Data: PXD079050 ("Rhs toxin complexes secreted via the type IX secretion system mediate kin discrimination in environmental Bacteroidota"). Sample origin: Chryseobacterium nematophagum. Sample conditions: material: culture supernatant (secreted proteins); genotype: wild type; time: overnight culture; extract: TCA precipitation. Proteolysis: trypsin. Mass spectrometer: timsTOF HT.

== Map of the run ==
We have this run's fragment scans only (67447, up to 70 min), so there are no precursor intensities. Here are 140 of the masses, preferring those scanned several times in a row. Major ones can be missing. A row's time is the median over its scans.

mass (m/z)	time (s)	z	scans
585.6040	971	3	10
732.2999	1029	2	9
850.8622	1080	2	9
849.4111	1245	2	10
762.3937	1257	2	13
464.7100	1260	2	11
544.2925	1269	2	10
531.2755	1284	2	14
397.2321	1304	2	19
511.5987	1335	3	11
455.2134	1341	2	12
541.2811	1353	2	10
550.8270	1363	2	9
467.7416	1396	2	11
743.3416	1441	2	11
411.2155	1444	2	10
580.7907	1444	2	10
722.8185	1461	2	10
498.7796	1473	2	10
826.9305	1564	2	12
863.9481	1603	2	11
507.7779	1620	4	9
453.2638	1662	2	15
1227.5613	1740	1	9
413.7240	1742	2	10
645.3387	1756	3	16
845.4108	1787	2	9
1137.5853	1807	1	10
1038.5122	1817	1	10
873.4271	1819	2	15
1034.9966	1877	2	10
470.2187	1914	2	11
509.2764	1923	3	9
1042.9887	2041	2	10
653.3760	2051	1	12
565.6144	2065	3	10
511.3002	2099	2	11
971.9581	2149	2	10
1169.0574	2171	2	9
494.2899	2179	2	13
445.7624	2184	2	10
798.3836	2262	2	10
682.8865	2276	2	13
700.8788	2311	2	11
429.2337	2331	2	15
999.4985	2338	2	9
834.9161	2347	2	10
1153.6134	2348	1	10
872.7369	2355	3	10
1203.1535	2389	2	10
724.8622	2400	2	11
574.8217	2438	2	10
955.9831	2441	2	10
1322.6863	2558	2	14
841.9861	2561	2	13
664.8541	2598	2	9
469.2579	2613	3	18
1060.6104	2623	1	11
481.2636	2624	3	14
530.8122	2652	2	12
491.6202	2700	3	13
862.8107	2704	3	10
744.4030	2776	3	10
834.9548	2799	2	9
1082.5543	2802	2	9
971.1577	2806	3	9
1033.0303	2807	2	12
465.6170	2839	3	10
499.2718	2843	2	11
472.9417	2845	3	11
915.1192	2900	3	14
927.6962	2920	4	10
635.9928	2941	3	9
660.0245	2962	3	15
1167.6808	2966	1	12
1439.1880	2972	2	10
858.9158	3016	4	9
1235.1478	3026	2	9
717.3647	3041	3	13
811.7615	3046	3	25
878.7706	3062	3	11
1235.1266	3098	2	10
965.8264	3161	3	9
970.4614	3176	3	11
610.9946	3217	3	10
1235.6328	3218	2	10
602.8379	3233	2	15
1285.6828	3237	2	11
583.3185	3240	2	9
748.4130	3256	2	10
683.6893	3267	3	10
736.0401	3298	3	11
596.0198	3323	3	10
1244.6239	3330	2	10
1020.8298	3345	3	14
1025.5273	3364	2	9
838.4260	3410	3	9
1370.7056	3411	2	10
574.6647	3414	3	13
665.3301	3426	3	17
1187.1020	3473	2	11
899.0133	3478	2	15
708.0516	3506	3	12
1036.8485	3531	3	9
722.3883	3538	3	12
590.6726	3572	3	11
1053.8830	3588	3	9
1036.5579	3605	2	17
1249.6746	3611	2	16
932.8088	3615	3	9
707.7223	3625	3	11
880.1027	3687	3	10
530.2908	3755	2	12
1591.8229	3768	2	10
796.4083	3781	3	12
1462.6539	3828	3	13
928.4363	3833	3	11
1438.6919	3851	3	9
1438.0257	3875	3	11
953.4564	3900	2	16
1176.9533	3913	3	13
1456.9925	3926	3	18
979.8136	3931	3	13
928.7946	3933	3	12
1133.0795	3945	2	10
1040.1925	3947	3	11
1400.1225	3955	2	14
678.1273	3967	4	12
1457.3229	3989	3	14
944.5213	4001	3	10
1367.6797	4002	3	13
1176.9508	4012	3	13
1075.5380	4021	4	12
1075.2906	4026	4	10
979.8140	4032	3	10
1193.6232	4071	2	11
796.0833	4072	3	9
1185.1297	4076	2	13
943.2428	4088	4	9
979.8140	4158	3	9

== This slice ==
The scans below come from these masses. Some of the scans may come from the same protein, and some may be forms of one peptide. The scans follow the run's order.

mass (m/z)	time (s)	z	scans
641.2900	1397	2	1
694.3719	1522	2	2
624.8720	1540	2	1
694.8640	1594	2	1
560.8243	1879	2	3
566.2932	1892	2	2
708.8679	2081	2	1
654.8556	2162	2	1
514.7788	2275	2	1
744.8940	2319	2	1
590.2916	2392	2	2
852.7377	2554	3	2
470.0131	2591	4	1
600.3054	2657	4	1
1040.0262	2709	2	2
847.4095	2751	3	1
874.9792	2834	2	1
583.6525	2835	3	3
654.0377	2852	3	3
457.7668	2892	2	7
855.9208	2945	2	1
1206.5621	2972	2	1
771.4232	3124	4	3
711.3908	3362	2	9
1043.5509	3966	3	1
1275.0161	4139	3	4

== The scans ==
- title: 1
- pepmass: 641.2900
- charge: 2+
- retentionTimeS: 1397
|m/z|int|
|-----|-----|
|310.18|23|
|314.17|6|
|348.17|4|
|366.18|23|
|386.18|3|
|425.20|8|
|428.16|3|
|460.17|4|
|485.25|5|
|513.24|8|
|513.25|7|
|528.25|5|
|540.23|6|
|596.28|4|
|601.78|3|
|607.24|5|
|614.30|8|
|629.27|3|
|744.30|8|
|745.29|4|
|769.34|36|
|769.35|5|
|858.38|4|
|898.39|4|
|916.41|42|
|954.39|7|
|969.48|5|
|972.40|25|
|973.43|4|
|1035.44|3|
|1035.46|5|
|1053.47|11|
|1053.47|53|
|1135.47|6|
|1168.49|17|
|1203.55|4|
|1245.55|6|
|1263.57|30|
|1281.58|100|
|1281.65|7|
Top hit: LDHFTQDDYK (confidence 0.99)
Source protein: Lipoprotein (D1632_01040, A0A3M7LCV5)
Labelled peaks: y2 = 310.18, b3-H2O = 348.17, b3 = 366.18, internal HFT = 386.18, y3 = 425.20, internal TQDD = 460.17, a4 = 485.25, b4 = 513.24, y4 = 540.23, b5-H2O = 596.28, b5 = 614.30, y6 = 769.34, y7-H2O = 898.39, y7 = 916.41, b8-H2O = 954.39, b8 = 972.40, y8-H2O = 1035.46, y8 = 1053.47, b9 = 1135.47, y9 = 1168.49, p = 1281.58

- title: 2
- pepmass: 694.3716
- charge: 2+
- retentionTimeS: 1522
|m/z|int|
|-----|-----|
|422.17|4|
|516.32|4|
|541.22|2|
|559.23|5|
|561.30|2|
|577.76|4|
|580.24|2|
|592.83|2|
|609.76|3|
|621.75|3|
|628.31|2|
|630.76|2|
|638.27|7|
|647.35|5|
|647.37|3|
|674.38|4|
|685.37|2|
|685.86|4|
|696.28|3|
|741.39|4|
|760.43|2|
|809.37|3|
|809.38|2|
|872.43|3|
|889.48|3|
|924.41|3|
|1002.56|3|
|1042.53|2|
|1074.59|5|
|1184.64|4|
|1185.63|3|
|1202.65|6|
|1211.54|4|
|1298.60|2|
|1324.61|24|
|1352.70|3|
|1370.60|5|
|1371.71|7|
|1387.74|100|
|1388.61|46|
Top hit: GQQGKEIMGLQAK (confidence 0.99)
Source protein: Polyisoprenoid-binding protein (D1632_16935, A0A3M7L5X8)
Labelled peaks: y5 = 516.32, y11-H2O^2 = 592.83, y6 = 647.35, p-NH3^2 = 685.86, b7 = 741.39, y7 = 760.43, b8 = 872.43, y8 = 889.48, b10 = 1042.53, y10 = 1074.59, y11-H2O = 1184.64, y11-NH3 = 1185.63, y11 = 1202.65

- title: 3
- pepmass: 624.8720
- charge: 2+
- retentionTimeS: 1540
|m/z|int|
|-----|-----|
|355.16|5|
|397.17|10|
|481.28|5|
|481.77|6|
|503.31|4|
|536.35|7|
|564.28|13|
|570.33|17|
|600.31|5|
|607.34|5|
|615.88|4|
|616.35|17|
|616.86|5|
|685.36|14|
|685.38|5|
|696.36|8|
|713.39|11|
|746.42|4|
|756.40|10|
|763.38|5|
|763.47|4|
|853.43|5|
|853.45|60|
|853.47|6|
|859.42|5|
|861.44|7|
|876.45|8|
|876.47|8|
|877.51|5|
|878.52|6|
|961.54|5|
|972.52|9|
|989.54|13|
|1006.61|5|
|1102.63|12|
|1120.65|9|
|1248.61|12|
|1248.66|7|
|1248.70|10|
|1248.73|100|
Top hit: KDKNNIYILK (confidence 0.99)
Source protein: Polyisoprenoid-binding protein (D1632_16935, A0A3M7L5X8)
Labelled peaks: y8^2 = 503.31, y4 = 536.35, b5 = 600.31, p-NH3^2 = 616.35, b6-NH3 = 696.36, b6 = 713.39, y6 = 763.47, b7-NH3 = 859.42, b7 = 876.47, y7 = 877.51, a8 = 961.54, b8-NH3 = 972.52, b8 = 989.54, b9 = 1102.63, y9 = 1120.65, p = 1248.73

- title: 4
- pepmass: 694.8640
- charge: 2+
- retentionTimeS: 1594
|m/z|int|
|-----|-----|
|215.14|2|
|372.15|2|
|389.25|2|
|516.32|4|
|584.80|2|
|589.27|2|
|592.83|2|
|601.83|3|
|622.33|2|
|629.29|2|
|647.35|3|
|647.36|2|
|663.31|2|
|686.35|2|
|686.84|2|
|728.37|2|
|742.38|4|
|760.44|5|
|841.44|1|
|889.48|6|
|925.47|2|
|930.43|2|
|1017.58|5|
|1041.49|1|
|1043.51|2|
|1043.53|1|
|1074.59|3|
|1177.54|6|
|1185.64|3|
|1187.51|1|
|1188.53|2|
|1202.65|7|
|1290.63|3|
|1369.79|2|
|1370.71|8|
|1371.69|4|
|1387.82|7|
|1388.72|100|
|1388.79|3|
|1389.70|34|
Against scan 2, the neutral mass is about 0.98 Da heavier. The peaks in common include scan 2's y5, y6, y7, y8, y10 and y11. Moved by the same mass: scan 2's b7 to 742.38, b10 to 1043.53.
Top hit: GQ(deam)QGKEIMGLQAK (confidence 0.95)
Source protein: Polyisoprenoid-binding protein (D1632_16935, A0A3M7L5X8)
Labelled peaks: b4 = 372.15, y5 = 516.32, y11-H2O^2 = 592.83, y11^2 = 601.83, b6 = 629.29, y6 = 647.35, p-NH3^2 = 686.35, b7 = 742.38, y7 = 760.44, y8 = 889.48, b9 = 930.43, y9 = 1017.58, b10 = 1043.53, y10 = 1074.59, y11-NH3 = 1185.64, y11 = 1202.65, p = 1388.72

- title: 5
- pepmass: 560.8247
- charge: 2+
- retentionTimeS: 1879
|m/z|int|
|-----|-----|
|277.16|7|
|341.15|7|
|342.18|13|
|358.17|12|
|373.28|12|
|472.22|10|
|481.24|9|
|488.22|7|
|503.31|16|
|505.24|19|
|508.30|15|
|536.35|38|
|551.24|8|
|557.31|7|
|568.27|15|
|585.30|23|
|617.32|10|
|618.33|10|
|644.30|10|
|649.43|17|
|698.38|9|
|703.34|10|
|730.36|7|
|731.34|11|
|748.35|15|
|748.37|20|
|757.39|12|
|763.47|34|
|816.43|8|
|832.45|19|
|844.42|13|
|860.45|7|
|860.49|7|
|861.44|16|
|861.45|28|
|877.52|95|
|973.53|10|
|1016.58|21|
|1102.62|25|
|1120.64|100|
Relative to scan 3, this peptide measures about 128.09 Da lighter. Shared peaks include that scan's y4, y6, y7 and y8^2. Moved by the same mass: that scan's b5 to 472.22 (b4 here), b6 to 585.30 (b5 here), b7 to 748.37 (b6 here), b8 to 861.45 (b7 here).
Top hit: DKNNIYILK (confidence 0.99)
Source protein: Polyisoprenoid-binding protein (D1632_16935, A0A3M7L5X8)
Labelled peaks: internal IY = 277.16, b3-NH3 = 341.15, internal NNI = 342.18, b3 = 358.17, y3 = 373.28, b4 = 472.22, y8^2 = 503.31, internal NNIY = 505.24, y4 = 536.35, a5 = 557.31, b5-NH3 = 568.27, b5 = 585.30, y5 = 649.43, b6-H2O = 730.36, b6-NH3 = 731.34, b6 = 748.37, y6 = 763.47, b7-NH3 = 844.42, y7-NH3 = 860.49, b7 = 861.45, y7 = 877.52, p = 1120.64

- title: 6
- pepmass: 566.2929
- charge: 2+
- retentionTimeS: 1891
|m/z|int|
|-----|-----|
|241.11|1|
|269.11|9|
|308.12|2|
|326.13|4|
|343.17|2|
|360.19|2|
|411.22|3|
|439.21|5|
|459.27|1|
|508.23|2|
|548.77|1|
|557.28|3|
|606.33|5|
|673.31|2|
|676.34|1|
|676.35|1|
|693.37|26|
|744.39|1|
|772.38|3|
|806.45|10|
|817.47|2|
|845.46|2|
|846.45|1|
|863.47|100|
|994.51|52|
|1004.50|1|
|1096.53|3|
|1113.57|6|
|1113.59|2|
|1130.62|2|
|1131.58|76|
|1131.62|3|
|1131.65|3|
Top hit: HMGISFVQGR (confidence 0.99)
Source protein: Polyisoprenoid-binding protein (D1632_16935, A0A3M7L5X8)
Labelled peaks: a2 = 241.11, b2 = 269.11, b3-H2O = 308.12, b3 = 326.13, y3-NH3 = 343.17, y3 = 360.19, a4 = 411.22, b4 = 439.21, y4 = 459.27, b5-H2O = 508.23, p-H2O^2 = 557.28, y5 = 606.33, b6 = 673.31, y6-NH3 = 676.34, y6 = 693.37, a7 = 744.39, b7 = 772.38, y7 = 806.45, y8-H2O = 845.46, y8-NH3 = 846.45, y8 = 863.47, y9 = 994.51, p = 1131.58

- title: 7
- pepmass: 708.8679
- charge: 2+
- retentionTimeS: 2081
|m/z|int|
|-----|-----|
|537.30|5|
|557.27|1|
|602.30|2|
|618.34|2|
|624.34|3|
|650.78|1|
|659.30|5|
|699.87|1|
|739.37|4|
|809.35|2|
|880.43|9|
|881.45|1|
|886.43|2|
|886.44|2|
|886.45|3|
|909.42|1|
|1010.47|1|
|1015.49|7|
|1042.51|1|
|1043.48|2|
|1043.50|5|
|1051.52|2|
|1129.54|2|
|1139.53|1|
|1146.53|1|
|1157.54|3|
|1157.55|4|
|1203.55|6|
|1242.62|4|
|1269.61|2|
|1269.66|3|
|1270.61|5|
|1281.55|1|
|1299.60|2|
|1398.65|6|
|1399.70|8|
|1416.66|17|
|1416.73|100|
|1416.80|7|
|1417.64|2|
Top hit: FTVNRFDYNIK (confidence 0.99)
Source protein: Polyisoprenoid-binding protein (D1632_16935, A0A3M7L5X8)
Labelled peaks: y4 = 537.30, b5 = 618.34, p-H2O^2 = 699.87, b7 = 880.43, b8 = 1043.50, a9 = 1129.54, b9-H2O = 1139.53, b9 = 1157.54, a10 = 1242.62, y10 = 1269.66, b10 = 1270.61, p = 1416.73

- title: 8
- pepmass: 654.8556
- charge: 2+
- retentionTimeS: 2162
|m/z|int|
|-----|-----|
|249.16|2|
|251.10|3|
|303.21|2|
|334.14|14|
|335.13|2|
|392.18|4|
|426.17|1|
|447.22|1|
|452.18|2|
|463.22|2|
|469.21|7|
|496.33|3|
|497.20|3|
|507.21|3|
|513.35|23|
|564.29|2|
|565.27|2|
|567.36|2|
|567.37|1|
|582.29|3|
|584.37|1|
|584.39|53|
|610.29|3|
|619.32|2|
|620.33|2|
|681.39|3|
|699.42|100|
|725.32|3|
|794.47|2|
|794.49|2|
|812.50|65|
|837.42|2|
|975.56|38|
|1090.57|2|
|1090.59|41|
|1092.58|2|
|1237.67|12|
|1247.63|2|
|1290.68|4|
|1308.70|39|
Top hit: AFDYLDAPIKR (confidence 0.99)
Source protein: Pyruvate dehydrogenase complex E1 component subunit beta (D1631_06545, A0A3M7THD6)
Labelled peaks: y2 = 303.21, b3 = 334.14, internal DYL = 392.18, internal FDY = 426.17, internal YLDA = 463.22, a4 = 469.21, y4-NH3 = 496.33, b4 = 497.20, internal DYLD = 507.21, y4 = 513.35, y5-NH3 = 567.36, a5 = 582.29, y5 = 584.39, b5 = 610.29, y6 = 699.42, b6 = 725.32, y7-H2O = 794.49, y7 = 812.50, y8 = 975.56, y9 = 1090.59, y10 = 1237.67, p = 1308.70

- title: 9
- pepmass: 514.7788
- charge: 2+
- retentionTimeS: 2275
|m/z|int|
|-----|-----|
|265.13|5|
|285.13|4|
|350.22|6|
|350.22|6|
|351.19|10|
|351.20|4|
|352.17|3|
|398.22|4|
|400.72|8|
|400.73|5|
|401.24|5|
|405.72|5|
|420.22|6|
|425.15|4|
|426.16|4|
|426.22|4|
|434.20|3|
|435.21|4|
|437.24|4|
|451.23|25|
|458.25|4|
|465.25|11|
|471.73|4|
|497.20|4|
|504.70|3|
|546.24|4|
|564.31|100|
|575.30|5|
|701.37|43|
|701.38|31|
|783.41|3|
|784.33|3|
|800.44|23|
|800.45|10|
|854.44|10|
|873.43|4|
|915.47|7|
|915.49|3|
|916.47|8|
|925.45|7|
Top hit: LDVHLFER (confidence 0.99)
Source protein: Gliding motility protein GldL (gldL, A0A3M7LC09)
Labelled peaks: y5^2 = 351.19, internal DVH = 352.17, internal HLF = 398.22, y6^2 = 400.72, y3-NH3 = 434.20, y3 = 451.23, b4 = 465.25, y4 = 564.31, y5 = 701.37, y6-NH3 = 783.41, y6 = 800.44, b7 = 854.44, y7 = 915.47, y7 isotope = 916.47

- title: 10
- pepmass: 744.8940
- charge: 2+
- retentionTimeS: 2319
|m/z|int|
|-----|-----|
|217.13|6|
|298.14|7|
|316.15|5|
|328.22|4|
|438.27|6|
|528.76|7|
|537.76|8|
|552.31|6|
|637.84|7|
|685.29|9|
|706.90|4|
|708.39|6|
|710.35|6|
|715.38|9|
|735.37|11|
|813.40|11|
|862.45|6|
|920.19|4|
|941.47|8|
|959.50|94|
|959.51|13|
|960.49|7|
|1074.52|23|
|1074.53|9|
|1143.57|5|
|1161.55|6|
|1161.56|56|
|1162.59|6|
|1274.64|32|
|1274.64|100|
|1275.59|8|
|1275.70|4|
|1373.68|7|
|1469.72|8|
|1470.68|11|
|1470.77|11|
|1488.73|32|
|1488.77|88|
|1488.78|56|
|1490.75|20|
Top hit: TILSDPFYNYKK (confidence 0.99)
Source protein: Metal-dependent hydrolase (D1632_11690, A0A3M7L8F6)
Labelled peaks: b3 = 328.22, y3 = 438.27, y8-H2O^2 = 528.76, y8^2 = 537.76, y4 = 552.31, internal PFYNY = 685.29, y5 = 715.38, internal PFYNYK = 813.40, y6 = 862.45, y7 = 959.50, y8 = 1074.53, y9 = 1161.56, y10 = 1274.64, p = 1488.78

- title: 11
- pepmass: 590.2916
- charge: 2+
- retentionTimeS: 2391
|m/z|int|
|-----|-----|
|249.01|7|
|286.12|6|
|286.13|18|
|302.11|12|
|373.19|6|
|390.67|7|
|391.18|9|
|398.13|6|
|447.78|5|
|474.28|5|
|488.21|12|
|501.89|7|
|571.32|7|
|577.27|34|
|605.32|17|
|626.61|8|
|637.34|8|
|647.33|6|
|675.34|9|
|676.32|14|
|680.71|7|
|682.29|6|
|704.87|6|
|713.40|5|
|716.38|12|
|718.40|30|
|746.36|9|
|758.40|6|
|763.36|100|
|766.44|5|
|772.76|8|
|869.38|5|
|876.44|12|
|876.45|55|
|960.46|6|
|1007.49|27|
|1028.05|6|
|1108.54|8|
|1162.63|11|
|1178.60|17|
Top hit: ATMISVWDEK (confidence 0.99)
Source protein: Gliding motility protein GldC (gldC, A0A3M7TDX5)
Labelled peaks: b3-H2O = 286.12, internal WD = 302.11, y3 = 391.18, y4 = 577.27, y5 = 676.32, y6 = 763.36, y7 = 876.45, y8 = 1007.49, y9 = 1108.54

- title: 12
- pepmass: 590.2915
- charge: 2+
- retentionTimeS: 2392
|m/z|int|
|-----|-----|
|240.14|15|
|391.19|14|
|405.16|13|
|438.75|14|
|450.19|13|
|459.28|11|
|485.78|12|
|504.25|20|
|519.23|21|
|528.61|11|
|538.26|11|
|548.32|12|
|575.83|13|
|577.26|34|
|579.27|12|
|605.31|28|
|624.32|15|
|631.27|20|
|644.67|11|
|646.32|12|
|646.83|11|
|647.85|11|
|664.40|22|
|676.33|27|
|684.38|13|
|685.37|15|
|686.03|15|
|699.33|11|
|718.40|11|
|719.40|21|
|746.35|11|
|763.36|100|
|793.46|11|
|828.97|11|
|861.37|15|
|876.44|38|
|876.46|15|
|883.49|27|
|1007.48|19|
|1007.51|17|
The same precursor as scan 11 and at about the same time. Shared peaks include scan 11's y4, y5, y6, y7 and y8.
Top hit: ATMISVWDEK (confidence 0.99)
Source protein: Gliding motility protein GldC (gldC, A0A3M7TDX5)
Labelled peaks: b5 = 504.25, y4 = 577.26, y5 = 676.33, y6 = 763.36, y7 = 876.44, y8 = 1007.48

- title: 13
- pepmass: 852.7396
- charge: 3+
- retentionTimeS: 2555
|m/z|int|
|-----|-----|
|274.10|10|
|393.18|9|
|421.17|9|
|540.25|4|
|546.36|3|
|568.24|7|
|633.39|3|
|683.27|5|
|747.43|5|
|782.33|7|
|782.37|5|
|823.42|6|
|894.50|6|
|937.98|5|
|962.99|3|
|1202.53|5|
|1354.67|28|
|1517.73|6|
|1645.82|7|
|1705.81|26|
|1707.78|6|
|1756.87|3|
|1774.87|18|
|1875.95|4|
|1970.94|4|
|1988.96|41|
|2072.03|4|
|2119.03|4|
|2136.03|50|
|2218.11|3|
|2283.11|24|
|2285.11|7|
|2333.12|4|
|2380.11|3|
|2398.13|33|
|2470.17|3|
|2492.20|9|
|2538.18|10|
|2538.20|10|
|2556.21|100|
Top hit: SADFFDVEKYPSM(ox)EFNSASIKK (confidence 0.99)
Source protein: Polyisoprenoid-binding protein (D1632_16935, A0A3M7L5X8)
Labelled peaks: b3 = 274.10, a4 = 393.18, b4 = 421.17, a5 = 540.25, y5 = 546.36, b5 = 568.24, y6 = 633.39, b6 = 683.27, y7 = 747.43, b7 = 782.33, y14^2 = 823.42, y8 = 894.50, b10 = 1202.53, y12 = 1354.67, y13 = 1517.73, y14 = 1645.82, y15-H2O = 1756.87, y15 = 1774.87, y17-H2O = 1970.94, y17 = 1988.96, y18-CH4SO = 2072.03, y18 = 2136.03, y19 = 2283.11, y20-H2O = 2380.11, y20 = 2398.13, p = 2556.21

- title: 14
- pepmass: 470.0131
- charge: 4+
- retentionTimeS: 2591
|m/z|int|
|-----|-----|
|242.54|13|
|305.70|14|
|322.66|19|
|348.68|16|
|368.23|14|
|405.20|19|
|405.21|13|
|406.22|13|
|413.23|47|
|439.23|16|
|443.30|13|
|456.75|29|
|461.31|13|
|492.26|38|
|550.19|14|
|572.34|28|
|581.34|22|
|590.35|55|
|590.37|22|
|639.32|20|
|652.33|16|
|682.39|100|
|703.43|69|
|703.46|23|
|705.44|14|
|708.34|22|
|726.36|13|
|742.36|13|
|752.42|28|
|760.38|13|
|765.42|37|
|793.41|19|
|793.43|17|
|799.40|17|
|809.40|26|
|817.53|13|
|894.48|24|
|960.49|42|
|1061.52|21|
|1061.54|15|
Top hit: TVRPLDYDTILESVKK (confidence 0.90)
Source protein: Pyruvate dehydrogenase complex E1 component subunit beta (D1631_06545, A0A3M7THD6)
Labelled peaks: y4-H2O = 443.30, y4 = 461.31, y5-H2O = 572.34, y5 = 590.35, b6 = 682.39, y6 = 703.43, b14-NH3^2 = 793.41, b9 = 1061.52

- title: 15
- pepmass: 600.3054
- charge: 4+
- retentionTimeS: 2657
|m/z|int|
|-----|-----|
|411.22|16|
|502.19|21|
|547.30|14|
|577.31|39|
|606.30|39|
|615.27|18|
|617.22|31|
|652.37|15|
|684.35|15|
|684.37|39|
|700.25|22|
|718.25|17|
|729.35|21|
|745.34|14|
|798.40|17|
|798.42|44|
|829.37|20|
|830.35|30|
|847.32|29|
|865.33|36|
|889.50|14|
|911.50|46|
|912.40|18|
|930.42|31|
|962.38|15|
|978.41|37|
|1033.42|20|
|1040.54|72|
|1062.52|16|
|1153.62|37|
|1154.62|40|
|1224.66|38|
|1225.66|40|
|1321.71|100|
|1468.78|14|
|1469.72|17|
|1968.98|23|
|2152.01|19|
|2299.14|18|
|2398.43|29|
Top hit: VIGC(cam)HFDTFPAIEINHESALK (confidence 0.99)
Source protein: Metal-dependent hydrolase (D1632_11690, A0A3M7L8F6)
Labelled peaks: internal PAIE = 411.22, internal GC(cam)HF = 502.19, y5 = 547.30, y10^2 = 577.31, y12-H2O^2 = 652.37, y6 = 684.37, y19^3 = 729.35, y7 = 798.42, b7 = 829.37, y8 = 911.50, b8-H2O = 912.40, b8 = 930.42, y9 = 1040.54, y10 = 1153.62, y10 isotope = 1154.62, y11 = 1224.66, y11 isotope = 1225.66, y12 = 1321.71, y13 = 1468.78, y17 = 1968.98, y20 = 2299.14

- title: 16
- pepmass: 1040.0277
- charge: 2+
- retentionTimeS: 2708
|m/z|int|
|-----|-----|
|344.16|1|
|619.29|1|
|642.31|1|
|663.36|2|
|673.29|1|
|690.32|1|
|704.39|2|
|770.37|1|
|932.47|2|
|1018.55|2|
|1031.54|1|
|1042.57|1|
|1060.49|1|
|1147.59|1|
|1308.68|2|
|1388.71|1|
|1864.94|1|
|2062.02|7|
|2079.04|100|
Top hit: NTGAQFAELENSLSNKLDK (confidence 0.90)
Source protein: Gliding motility protein GldL (gldL, A0A3M7LC09)
Labelled peaks: b4 = 344.16, b6 = 619.29, b7-NH3 = 673.29, b7 = 690.32, y6 = 704.39, y17^2 = 932.47, y9 = 1018.55, y10 = 1147.59, p = 2079.04

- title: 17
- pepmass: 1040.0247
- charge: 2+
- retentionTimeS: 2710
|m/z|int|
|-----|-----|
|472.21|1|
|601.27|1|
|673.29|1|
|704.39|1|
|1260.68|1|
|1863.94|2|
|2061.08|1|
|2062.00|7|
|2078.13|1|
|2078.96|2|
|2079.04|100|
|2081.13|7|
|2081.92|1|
Top hit: NTGAQFAELENSLSNKLDK (confidence 0.60)
Source protein: Gliding motility protein GldL (gldL, A0A3M7LC09), if the peptide is right
Labelled peaks: b5 = 472.21, b6-H2O = 601.27, b7-NH3 = 673.29, y6 = 704.39, y11 = 1260.68, y17 = 1863.94, p = 2079.04

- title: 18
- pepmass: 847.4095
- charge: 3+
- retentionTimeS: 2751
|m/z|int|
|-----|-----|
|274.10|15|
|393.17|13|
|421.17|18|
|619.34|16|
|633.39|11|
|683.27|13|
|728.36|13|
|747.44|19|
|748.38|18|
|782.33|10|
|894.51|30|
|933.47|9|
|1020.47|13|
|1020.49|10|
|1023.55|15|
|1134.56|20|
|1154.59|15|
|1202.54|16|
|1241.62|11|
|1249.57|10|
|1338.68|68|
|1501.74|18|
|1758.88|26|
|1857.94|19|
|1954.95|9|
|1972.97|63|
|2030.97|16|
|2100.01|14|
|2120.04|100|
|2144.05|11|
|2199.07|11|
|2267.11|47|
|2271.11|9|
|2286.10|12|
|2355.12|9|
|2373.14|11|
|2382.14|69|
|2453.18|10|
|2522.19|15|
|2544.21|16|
Relative to scan 13, the neutral mass is about 15.99 Da lighter. Recurring here: that scan's b3, b4, b6, b7, b10, y6, y7 and y8. Moved by the same mass: scan 13's y12 to 1338.68, y13 to 1501.74, y15 to 1758.88, y17 to 1972.97, y18 to 2120.04.
Top hit: SADFFDVEKYPSMEFNSASIKK (confidence 0.99)
Source protein: Polyisoprenoid-binding protein (D1632_16935, A0A3M7L5X8)
Labelled peaks: b3 = 274.10, b4 = 421.17, y6 = 633.39, b6 = 683.27, y7 = 747.44, b7 = 782.33, y8 = 894.51, y9 = 1023.55, y10 = 1154.59, b10 = 1202.54, y11 = 1241.62, y12 = 1338.68, y13 = 1501.74, y15 = 1758.88, y16 = 1857.94, y17-H2O = 1954.95, y17 = 1972.97, y18 = 2120.04, y19 = 2267.11, y20 = 2382.14, y21 = 2453.18

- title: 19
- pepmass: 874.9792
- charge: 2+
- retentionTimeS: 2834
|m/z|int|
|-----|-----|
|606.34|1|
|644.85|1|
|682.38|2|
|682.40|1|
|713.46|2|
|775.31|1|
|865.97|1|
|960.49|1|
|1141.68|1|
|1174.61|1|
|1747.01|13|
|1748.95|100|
Top hit: TVRPLDYDTILESVK (confidence 0.60)
Source protein: Pyruvate dehydrogenase complex E1 component subunit beta (D1631_06545, A0A3M7THD6), if the peptide is right
Labelled peaks: b6 = 682.38, p-H2O^2 = 865.97, b8 = 960.49, b10 = 1174.61, p = 1748.95

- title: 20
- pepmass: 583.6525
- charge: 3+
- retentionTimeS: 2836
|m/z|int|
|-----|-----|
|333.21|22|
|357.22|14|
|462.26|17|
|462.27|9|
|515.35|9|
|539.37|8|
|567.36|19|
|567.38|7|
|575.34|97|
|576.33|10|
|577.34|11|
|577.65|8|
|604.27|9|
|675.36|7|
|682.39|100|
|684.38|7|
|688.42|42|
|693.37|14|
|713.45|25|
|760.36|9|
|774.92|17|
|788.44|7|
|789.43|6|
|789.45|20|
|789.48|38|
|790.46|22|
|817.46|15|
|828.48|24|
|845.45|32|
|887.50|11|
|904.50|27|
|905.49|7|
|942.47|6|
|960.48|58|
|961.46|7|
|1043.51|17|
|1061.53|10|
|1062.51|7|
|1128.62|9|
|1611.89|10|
Compared with scan 14, the neutral mass is about 128.09 Da lighter. The peaks in common include that scan's b6 and b9. Moved by the same mass: scan 14's y4 to 333.21 (y3 here), y5 to 462.26 (y4 here), y6 to 575.34 (y5 here).
Top hit: TVRPLDYDTILESVK (confidence 0.99)
Source protein: Pyruvate dehydrogenase complex E1 component subunit beta (D1631_06545, A0A3M7THD6)
Labelled peaks: y3 = 333.21, b3 = 357.22, y4 = 462.26, a5 = 539.37, b5 = 567.36, y5 = 575.34, p-H2O^3 = 577.65, internal PLDYD = 604.27, b6 = 682.39, y6 = 688.42, y13^2 = 774.92, y7 = 789.48, a7 = 817.46, b7 = 845.45, y8 = 904.50, b8-H2O = 942.47, b8 = 960.48, b9-H2O = 1043.51, b9 = 1061.53
Probably co-isolated: NIQHISIIDPTGIVVK [z=3] - y5 = 515.35, b6 = 693.37, y7 = 713.45, y8 = 828.48

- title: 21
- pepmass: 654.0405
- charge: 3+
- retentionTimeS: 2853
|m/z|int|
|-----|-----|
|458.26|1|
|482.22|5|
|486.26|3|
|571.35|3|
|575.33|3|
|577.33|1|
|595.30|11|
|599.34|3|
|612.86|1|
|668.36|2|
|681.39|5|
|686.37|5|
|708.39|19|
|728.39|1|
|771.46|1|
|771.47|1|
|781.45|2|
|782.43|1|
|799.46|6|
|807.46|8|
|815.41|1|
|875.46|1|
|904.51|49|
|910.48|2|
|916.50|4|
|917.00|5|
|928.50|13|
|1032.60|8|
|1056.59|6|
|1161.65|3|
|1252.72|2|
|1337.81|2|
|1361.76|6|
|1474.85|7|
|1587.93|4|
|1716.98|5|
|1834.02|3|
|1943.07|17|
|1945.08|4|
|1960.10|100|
Top hit: KDEILSLEKPVIIFC(cam)R (confidence 0.99)
Source protein: Rhodanese-like domain-containing protein (D1632_14205, A0A3M7L805)
Labelled peaks: a4 = 458.26, y3 = 482.22, b4 = 486.26, a5 = 571.35, b10^2 = 577.33, y4 = 595.30, b5 = 599.34, b6-H2O = 668.36, y11^2 = 681.39, b6 = 686.37, y5 = 708.39, a7 = 771.46, b7-H2O = 781.45, b7-NH3 = 782.43, b7 = 799.46, y6 = 807.46, y7 = 904.51, y15^2 = 916.50, y15^2 isotope = 917.00, b8 = 928.50, y8 = 1032.60, b9 = 1056.59, y9 = 1161.65, b11 = 1252.72, y11 = 1361.76, y12 = 1474.85, y13 = 1587.93, y14 = 1716.98, p = 1960.10

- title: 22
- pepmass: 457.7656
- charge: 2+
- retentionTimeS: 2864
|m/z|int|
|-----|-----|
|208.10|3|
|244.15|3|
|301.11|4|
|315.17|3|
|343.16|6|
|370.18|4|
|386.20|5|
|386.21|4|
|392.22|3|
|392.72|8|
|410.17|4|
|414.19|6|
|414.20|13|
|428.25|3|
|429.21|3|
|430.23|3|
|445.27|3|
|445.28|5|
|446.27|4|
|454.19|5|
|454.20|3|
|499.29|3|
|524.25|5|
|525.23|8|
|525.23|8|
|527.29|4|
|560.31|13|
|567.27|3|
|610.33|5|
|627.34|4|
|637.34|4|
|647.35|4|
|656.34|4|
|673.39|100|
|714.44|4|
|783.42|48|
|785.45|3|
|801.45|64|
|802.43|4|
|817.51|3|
Top hit: unassigned

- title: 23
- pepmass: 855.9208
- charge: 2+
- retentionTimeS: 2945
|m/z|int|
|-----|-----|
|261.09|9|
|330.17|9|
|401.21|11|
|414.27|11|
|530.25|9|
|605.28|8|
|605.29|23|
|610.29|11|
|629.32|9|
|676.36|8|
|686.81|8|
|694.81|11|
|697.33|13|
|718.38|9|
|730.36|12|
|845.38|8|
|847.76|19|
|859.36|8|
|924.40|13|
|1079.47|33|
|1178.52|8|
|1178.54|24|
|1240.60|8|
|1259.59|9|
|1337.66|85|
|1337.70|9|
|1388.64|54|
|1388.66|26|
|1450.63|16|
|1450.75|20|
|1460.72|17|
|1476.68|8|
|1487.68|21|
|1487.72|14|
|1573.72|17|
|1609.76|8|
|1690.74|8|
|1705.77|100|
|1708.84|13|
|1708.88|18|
Top hit: MEIPEEEYYLPIGK (confidence 0.90)
Source protein: Pyruvate dehydrogenase complex E1 component subunit beta (D1631_06545, A0A3M7THD6)
Labelled peaks: b2 = 261.09, y4 = 414.27, y10 = 1240.60, y11 = 1337.66, y12 = 1450.75

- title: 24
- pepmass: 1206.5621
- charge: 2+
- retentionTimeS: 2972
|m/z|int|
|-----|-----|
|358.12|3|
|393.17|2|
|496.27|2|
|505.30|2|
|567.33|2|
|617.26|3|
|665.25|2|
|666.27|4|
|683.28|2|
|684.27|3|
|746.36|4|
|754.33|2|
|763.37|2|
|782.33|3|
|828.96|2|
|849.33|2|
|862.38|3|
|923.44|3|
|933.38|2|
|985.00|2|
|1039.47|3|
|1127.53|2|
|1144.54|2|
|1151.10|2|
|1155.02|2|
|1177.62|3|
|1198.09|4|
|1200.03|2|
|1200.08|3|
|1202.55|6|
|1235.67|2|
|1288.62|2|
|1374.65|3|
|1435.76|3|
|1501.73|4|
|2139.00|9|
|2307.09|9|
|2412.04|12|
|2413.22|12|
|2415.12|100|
Compared with scan 18, this peptide measures about 128.10 Da lighter. Recurring here: that scan's b6, b7 and b10. Moved by the same mass: that scan's y6 to 505.30 (y5 here), y19 to 2139.00 (y18 here).
Top hit: SADFFDVEKYPSMEFNSASIK (confidence 0.90)
Source protein: Polyisoprenoid-binding protein (D1632_16935, A0A3M7L5X8)
Labelled peaks: y5 = 505.30, b6-H2O = 665.25, b6 = 683.28, b7 = 782.33, b9 = 1039.47, y19^2 = 1127.53, b10 = 1202.55, y13 = 1501.73, y18 = 2139.00, y20-H2O = 2307.09

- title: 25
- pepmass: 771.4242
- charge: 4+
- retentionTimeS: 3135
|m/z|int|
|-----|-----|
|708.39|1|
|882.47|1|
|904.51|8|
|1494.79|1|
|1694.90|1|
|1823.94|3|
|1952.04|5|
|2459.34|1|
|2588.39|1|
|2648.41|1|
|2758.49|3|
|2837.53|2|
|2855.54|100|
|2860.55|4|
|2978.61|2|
Top hit: NIPLGEVEDRKDEILSLEKPVIIFC(cam)R (confidence 0.90)
Source protein: Rhodanese-like domain-containing protein (D1632_14205, A0A3M7L805)
Labelled peaks: y5 = 708.39, y22^3 = 882.47, y7 = 904.51, y20 = 2459.34, y21 = 2588.39, y23 = 2758.49, y24-H2O = 2837.53, y24 = 2855.54

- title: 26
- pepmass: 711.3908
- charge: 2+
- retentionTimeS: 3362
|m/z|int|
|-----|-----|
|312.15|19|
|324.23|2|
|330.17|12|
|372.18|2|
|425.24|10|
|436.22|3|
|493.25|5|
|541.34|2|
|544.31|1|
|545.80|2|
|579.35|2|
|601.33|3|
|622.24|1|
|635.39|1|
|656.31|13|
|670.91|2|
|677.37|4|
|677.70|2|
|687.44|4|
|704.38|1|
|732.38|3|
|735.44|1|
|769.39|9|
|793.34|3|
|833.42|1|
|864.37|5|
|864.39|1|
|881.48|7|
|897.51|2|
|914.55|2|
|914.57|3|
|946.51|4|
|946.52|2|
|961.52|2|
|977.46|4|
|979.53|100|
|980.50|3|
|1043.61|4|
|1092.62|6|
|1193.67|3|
Top hit: DITIPLIYGGMTK (confidence 0.99)
Source protein: Polyisoprenoid-binding protein (D1632_16935, A0A3M7L5X8)
Labelled peaks: b3-H2O = 312.15, internal IPL = 324.23, b3 = 330.17, b4-H2O = 425.24, y4 = 436.22, y5 = 493.25, internal PLIYG = 544.31, internal PLIYGG = 601.33, y6 = 656.31, y7 = 769.39, y9-H2O = 961.52, y9 = 979.53, y10 = 1092.62, y11 = 1193.67
Probably co-isolated: NKEEYEALLENIKDLALK [z=3] - b6 = 793.34, y8 = 914.57, b8 = 977.46, y9 = 1043.61

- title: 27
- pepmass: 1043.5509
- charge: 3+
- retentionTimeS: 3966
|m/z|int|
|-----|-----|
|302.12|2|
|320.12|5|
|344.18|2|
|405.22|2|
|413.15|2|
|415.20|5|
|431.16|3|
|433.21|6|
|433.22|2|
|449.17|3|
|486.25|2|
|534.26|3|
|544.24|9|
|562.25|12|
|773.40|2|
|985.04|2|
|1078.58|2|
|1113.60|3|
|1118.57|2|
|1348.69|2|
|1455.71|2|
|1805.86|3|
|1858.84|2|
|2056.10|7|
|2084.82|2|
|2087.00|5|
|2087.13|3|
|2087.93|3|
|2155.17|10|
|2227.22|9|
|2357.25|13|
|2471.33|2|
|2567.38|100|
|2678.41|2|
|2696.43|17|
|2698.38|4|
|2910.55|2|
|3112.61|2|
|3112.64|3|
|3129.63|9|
Top hit: SMTIEPIMAVSPTLILASEKDINPELMGK (confidence 0.90)
Source protein: Hemin ABC transporter substrate-binding protein (D1632_13135, A0A3M7L7H0)
Labelled peaks: b3-H2O = 302.12, b3 = 320.12, a4 = 405.22, b4-H2O = 415.20, b4 = 433.21, a5 = 534.26, b5-H2O = 544.24, b5 = 562.25, y18^2 = 985.04, y21^2 = 1113.60, y19 = 2056.10, y20 = 2155.17, y22 = 2357.25, y24 = 2567.38, y25-H2O = 2678.41, y25 = 2696.43, y27 = 2910.55

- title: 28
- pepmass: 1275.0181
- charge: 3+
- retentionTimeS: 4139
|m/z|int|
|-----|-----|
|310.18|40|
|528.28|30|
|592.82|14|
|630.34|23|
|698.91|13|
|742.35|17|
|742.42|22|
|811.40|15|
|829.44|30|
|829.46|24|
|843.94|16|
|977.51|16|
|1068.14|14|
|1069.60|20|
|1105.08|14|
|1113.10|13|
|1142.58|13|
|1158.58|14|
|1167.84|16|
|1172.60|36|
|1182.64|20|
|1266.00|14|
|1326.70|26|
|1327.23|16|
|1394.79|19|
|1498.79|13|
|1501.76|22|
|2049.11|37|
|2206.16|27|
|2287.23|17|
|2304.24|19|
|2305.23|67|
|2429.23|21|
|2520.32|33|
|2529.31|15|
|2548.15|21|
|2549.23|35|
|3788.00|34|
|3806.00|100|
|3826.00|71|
Top hit: unidentified

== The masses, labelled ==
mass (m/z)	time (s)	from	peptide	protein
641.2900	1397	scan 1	LDHFTQDDYK	Lipoprotein (A0A3M7LCV5)
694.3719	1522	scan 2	GQQGKEIMGLQAK	Polyisoprenoid-binding protein (A0A3M7L5X8)
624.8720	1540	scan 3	KDKNNIYILK	Polyisoprenoid-binding protein (A0A3M7L5X8)
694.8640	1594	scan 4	GQ(deam)QGKEIMGLQAK	Polyisoprenoid-binding protein (A0A3M7L5X8)
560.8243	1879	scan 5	DKNNIYILK	Polyisoprenoid-binding protein (A0A3M7L5X8)
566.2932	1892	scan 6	HMGISFVQGR	Polyisoprenoid-binding protein (A0A3M7L5X8)
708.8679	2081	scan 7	FTVNRFDYNIK	Polyisoprenoid-binding protein (A0A3M7L5X8)
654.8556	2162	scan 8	AFDYLDAPIKR	Pyruvate dehydrogenase complex E1 component subunit beta (A0A3M7THD6)
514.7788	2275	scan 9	LDVHLFER	gldL
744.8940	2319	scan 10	TILSDPFYNYKK	Metal-dependent hydrolase (A0A3M7L8F6)
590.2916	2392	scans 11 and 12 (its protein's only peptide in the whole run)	ATMISVWDEK	gldC (rests on one peptide)
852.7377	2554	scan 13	SADFFDVEKYPSM(ox)EFNSASIKK	Polyisoprenoid-binding protein (A0A3M7L5X8)
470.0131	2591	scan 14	TVRPLDYDTILESVKK	Pyruvate dehydrogenase complex E1 component subunit beta (A0A3M7THD6)
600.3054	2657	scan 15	VIGC(cam)HFDTFPAIEINHESALK	Metal-dependent hydrolase (A0A3M7L8F6)
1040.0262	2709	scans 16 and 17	NTGAQFAELENSLSNKLDK	gldL
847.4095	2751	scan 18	SADFFDVEKYPSMEFNSASIKK	Polyisoprenoid-binding protein (A0A3M7L5X8)
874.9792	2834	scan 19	TVRPLDYDTILESVK (uncertain)	Pyruvate dehydrogenase complex E1 component subunit beta (A0A3M7THD6), if the peptide is right
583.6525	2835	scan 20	TVRPLDYDTILESVK	Pyruvate dehydrogenase complex E1 component subunit beta (A0A3M7THD6)
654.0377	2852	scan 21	KDEILSLEKPVIIFC(cam)R	Rhodanese-like domain-containing protein (A0A3M7L805)
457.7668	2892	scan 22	no label	-
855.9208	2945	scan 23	MEIPEEEYYLPIGK	Pyruvate dehydrogenase complex E1 component subunit beta (A0A3M7THD6)
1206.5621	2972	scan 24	SADFFDVEKYPSMEFNSASIK	Polyisoprenoid-binding protein (A0A3M7L5X8)
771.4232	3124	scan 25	NIPLGEVEDRKDEILSLEKPVIIFC(cam)R	Rhodanese-like domain-containing protein (A0A3M7L805)
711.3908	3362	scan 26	DITIPLIYGGMTK	Polyisoprenoid-binding protein (A0A3M7L5X8)
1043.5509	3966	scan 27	SMTIEPIMAVSPTLILASEKDINPELMGK	Hemin ABC transporter substrate-binding protein (A0A3M7L7H0)
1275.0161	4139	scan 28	no label	-

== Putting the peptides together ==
- Scans 2, 3, 4, 5, 6, 7, 13, 18, 24 and 26: 8 peptides of Polyisoprenoid-binding protein (D1632_16935, A0A3M7L5X8). These scans cover residues 38-47, 89-119 and 130-166 of its 189 residues.
- Scans 8, 14, 20 and 23: 4 peptides of Pyruvate dehydrogenase complex E1 component subunit beta (D1631_06545, A0A3M7THD6). These scans cover residues 181-194, 237-252 and 280-290 of its 326 residues. Scan 19 may belong here too.
- Scans 9 and 16: 2 peptides of Gliding motility protein GldL (gldL, A0A3M7LC09). These scans cover residues 94-112 and 119-126 of its 230 residues. Scan 17 may belong here too.
- Scans 10 and 15: 2 peptides of Metal-dependent hydrolase (D1632_11690, A0A3M7L8F6). These scans cover residues 19-30 and 188-208 of its 228 residues.
- Scans 21 and 25: 2 peptides of Rhodanese-like domain-containing protein (D1632_14205, A0A3M7L805). These scans cover residues 34-59 of its 99 residues.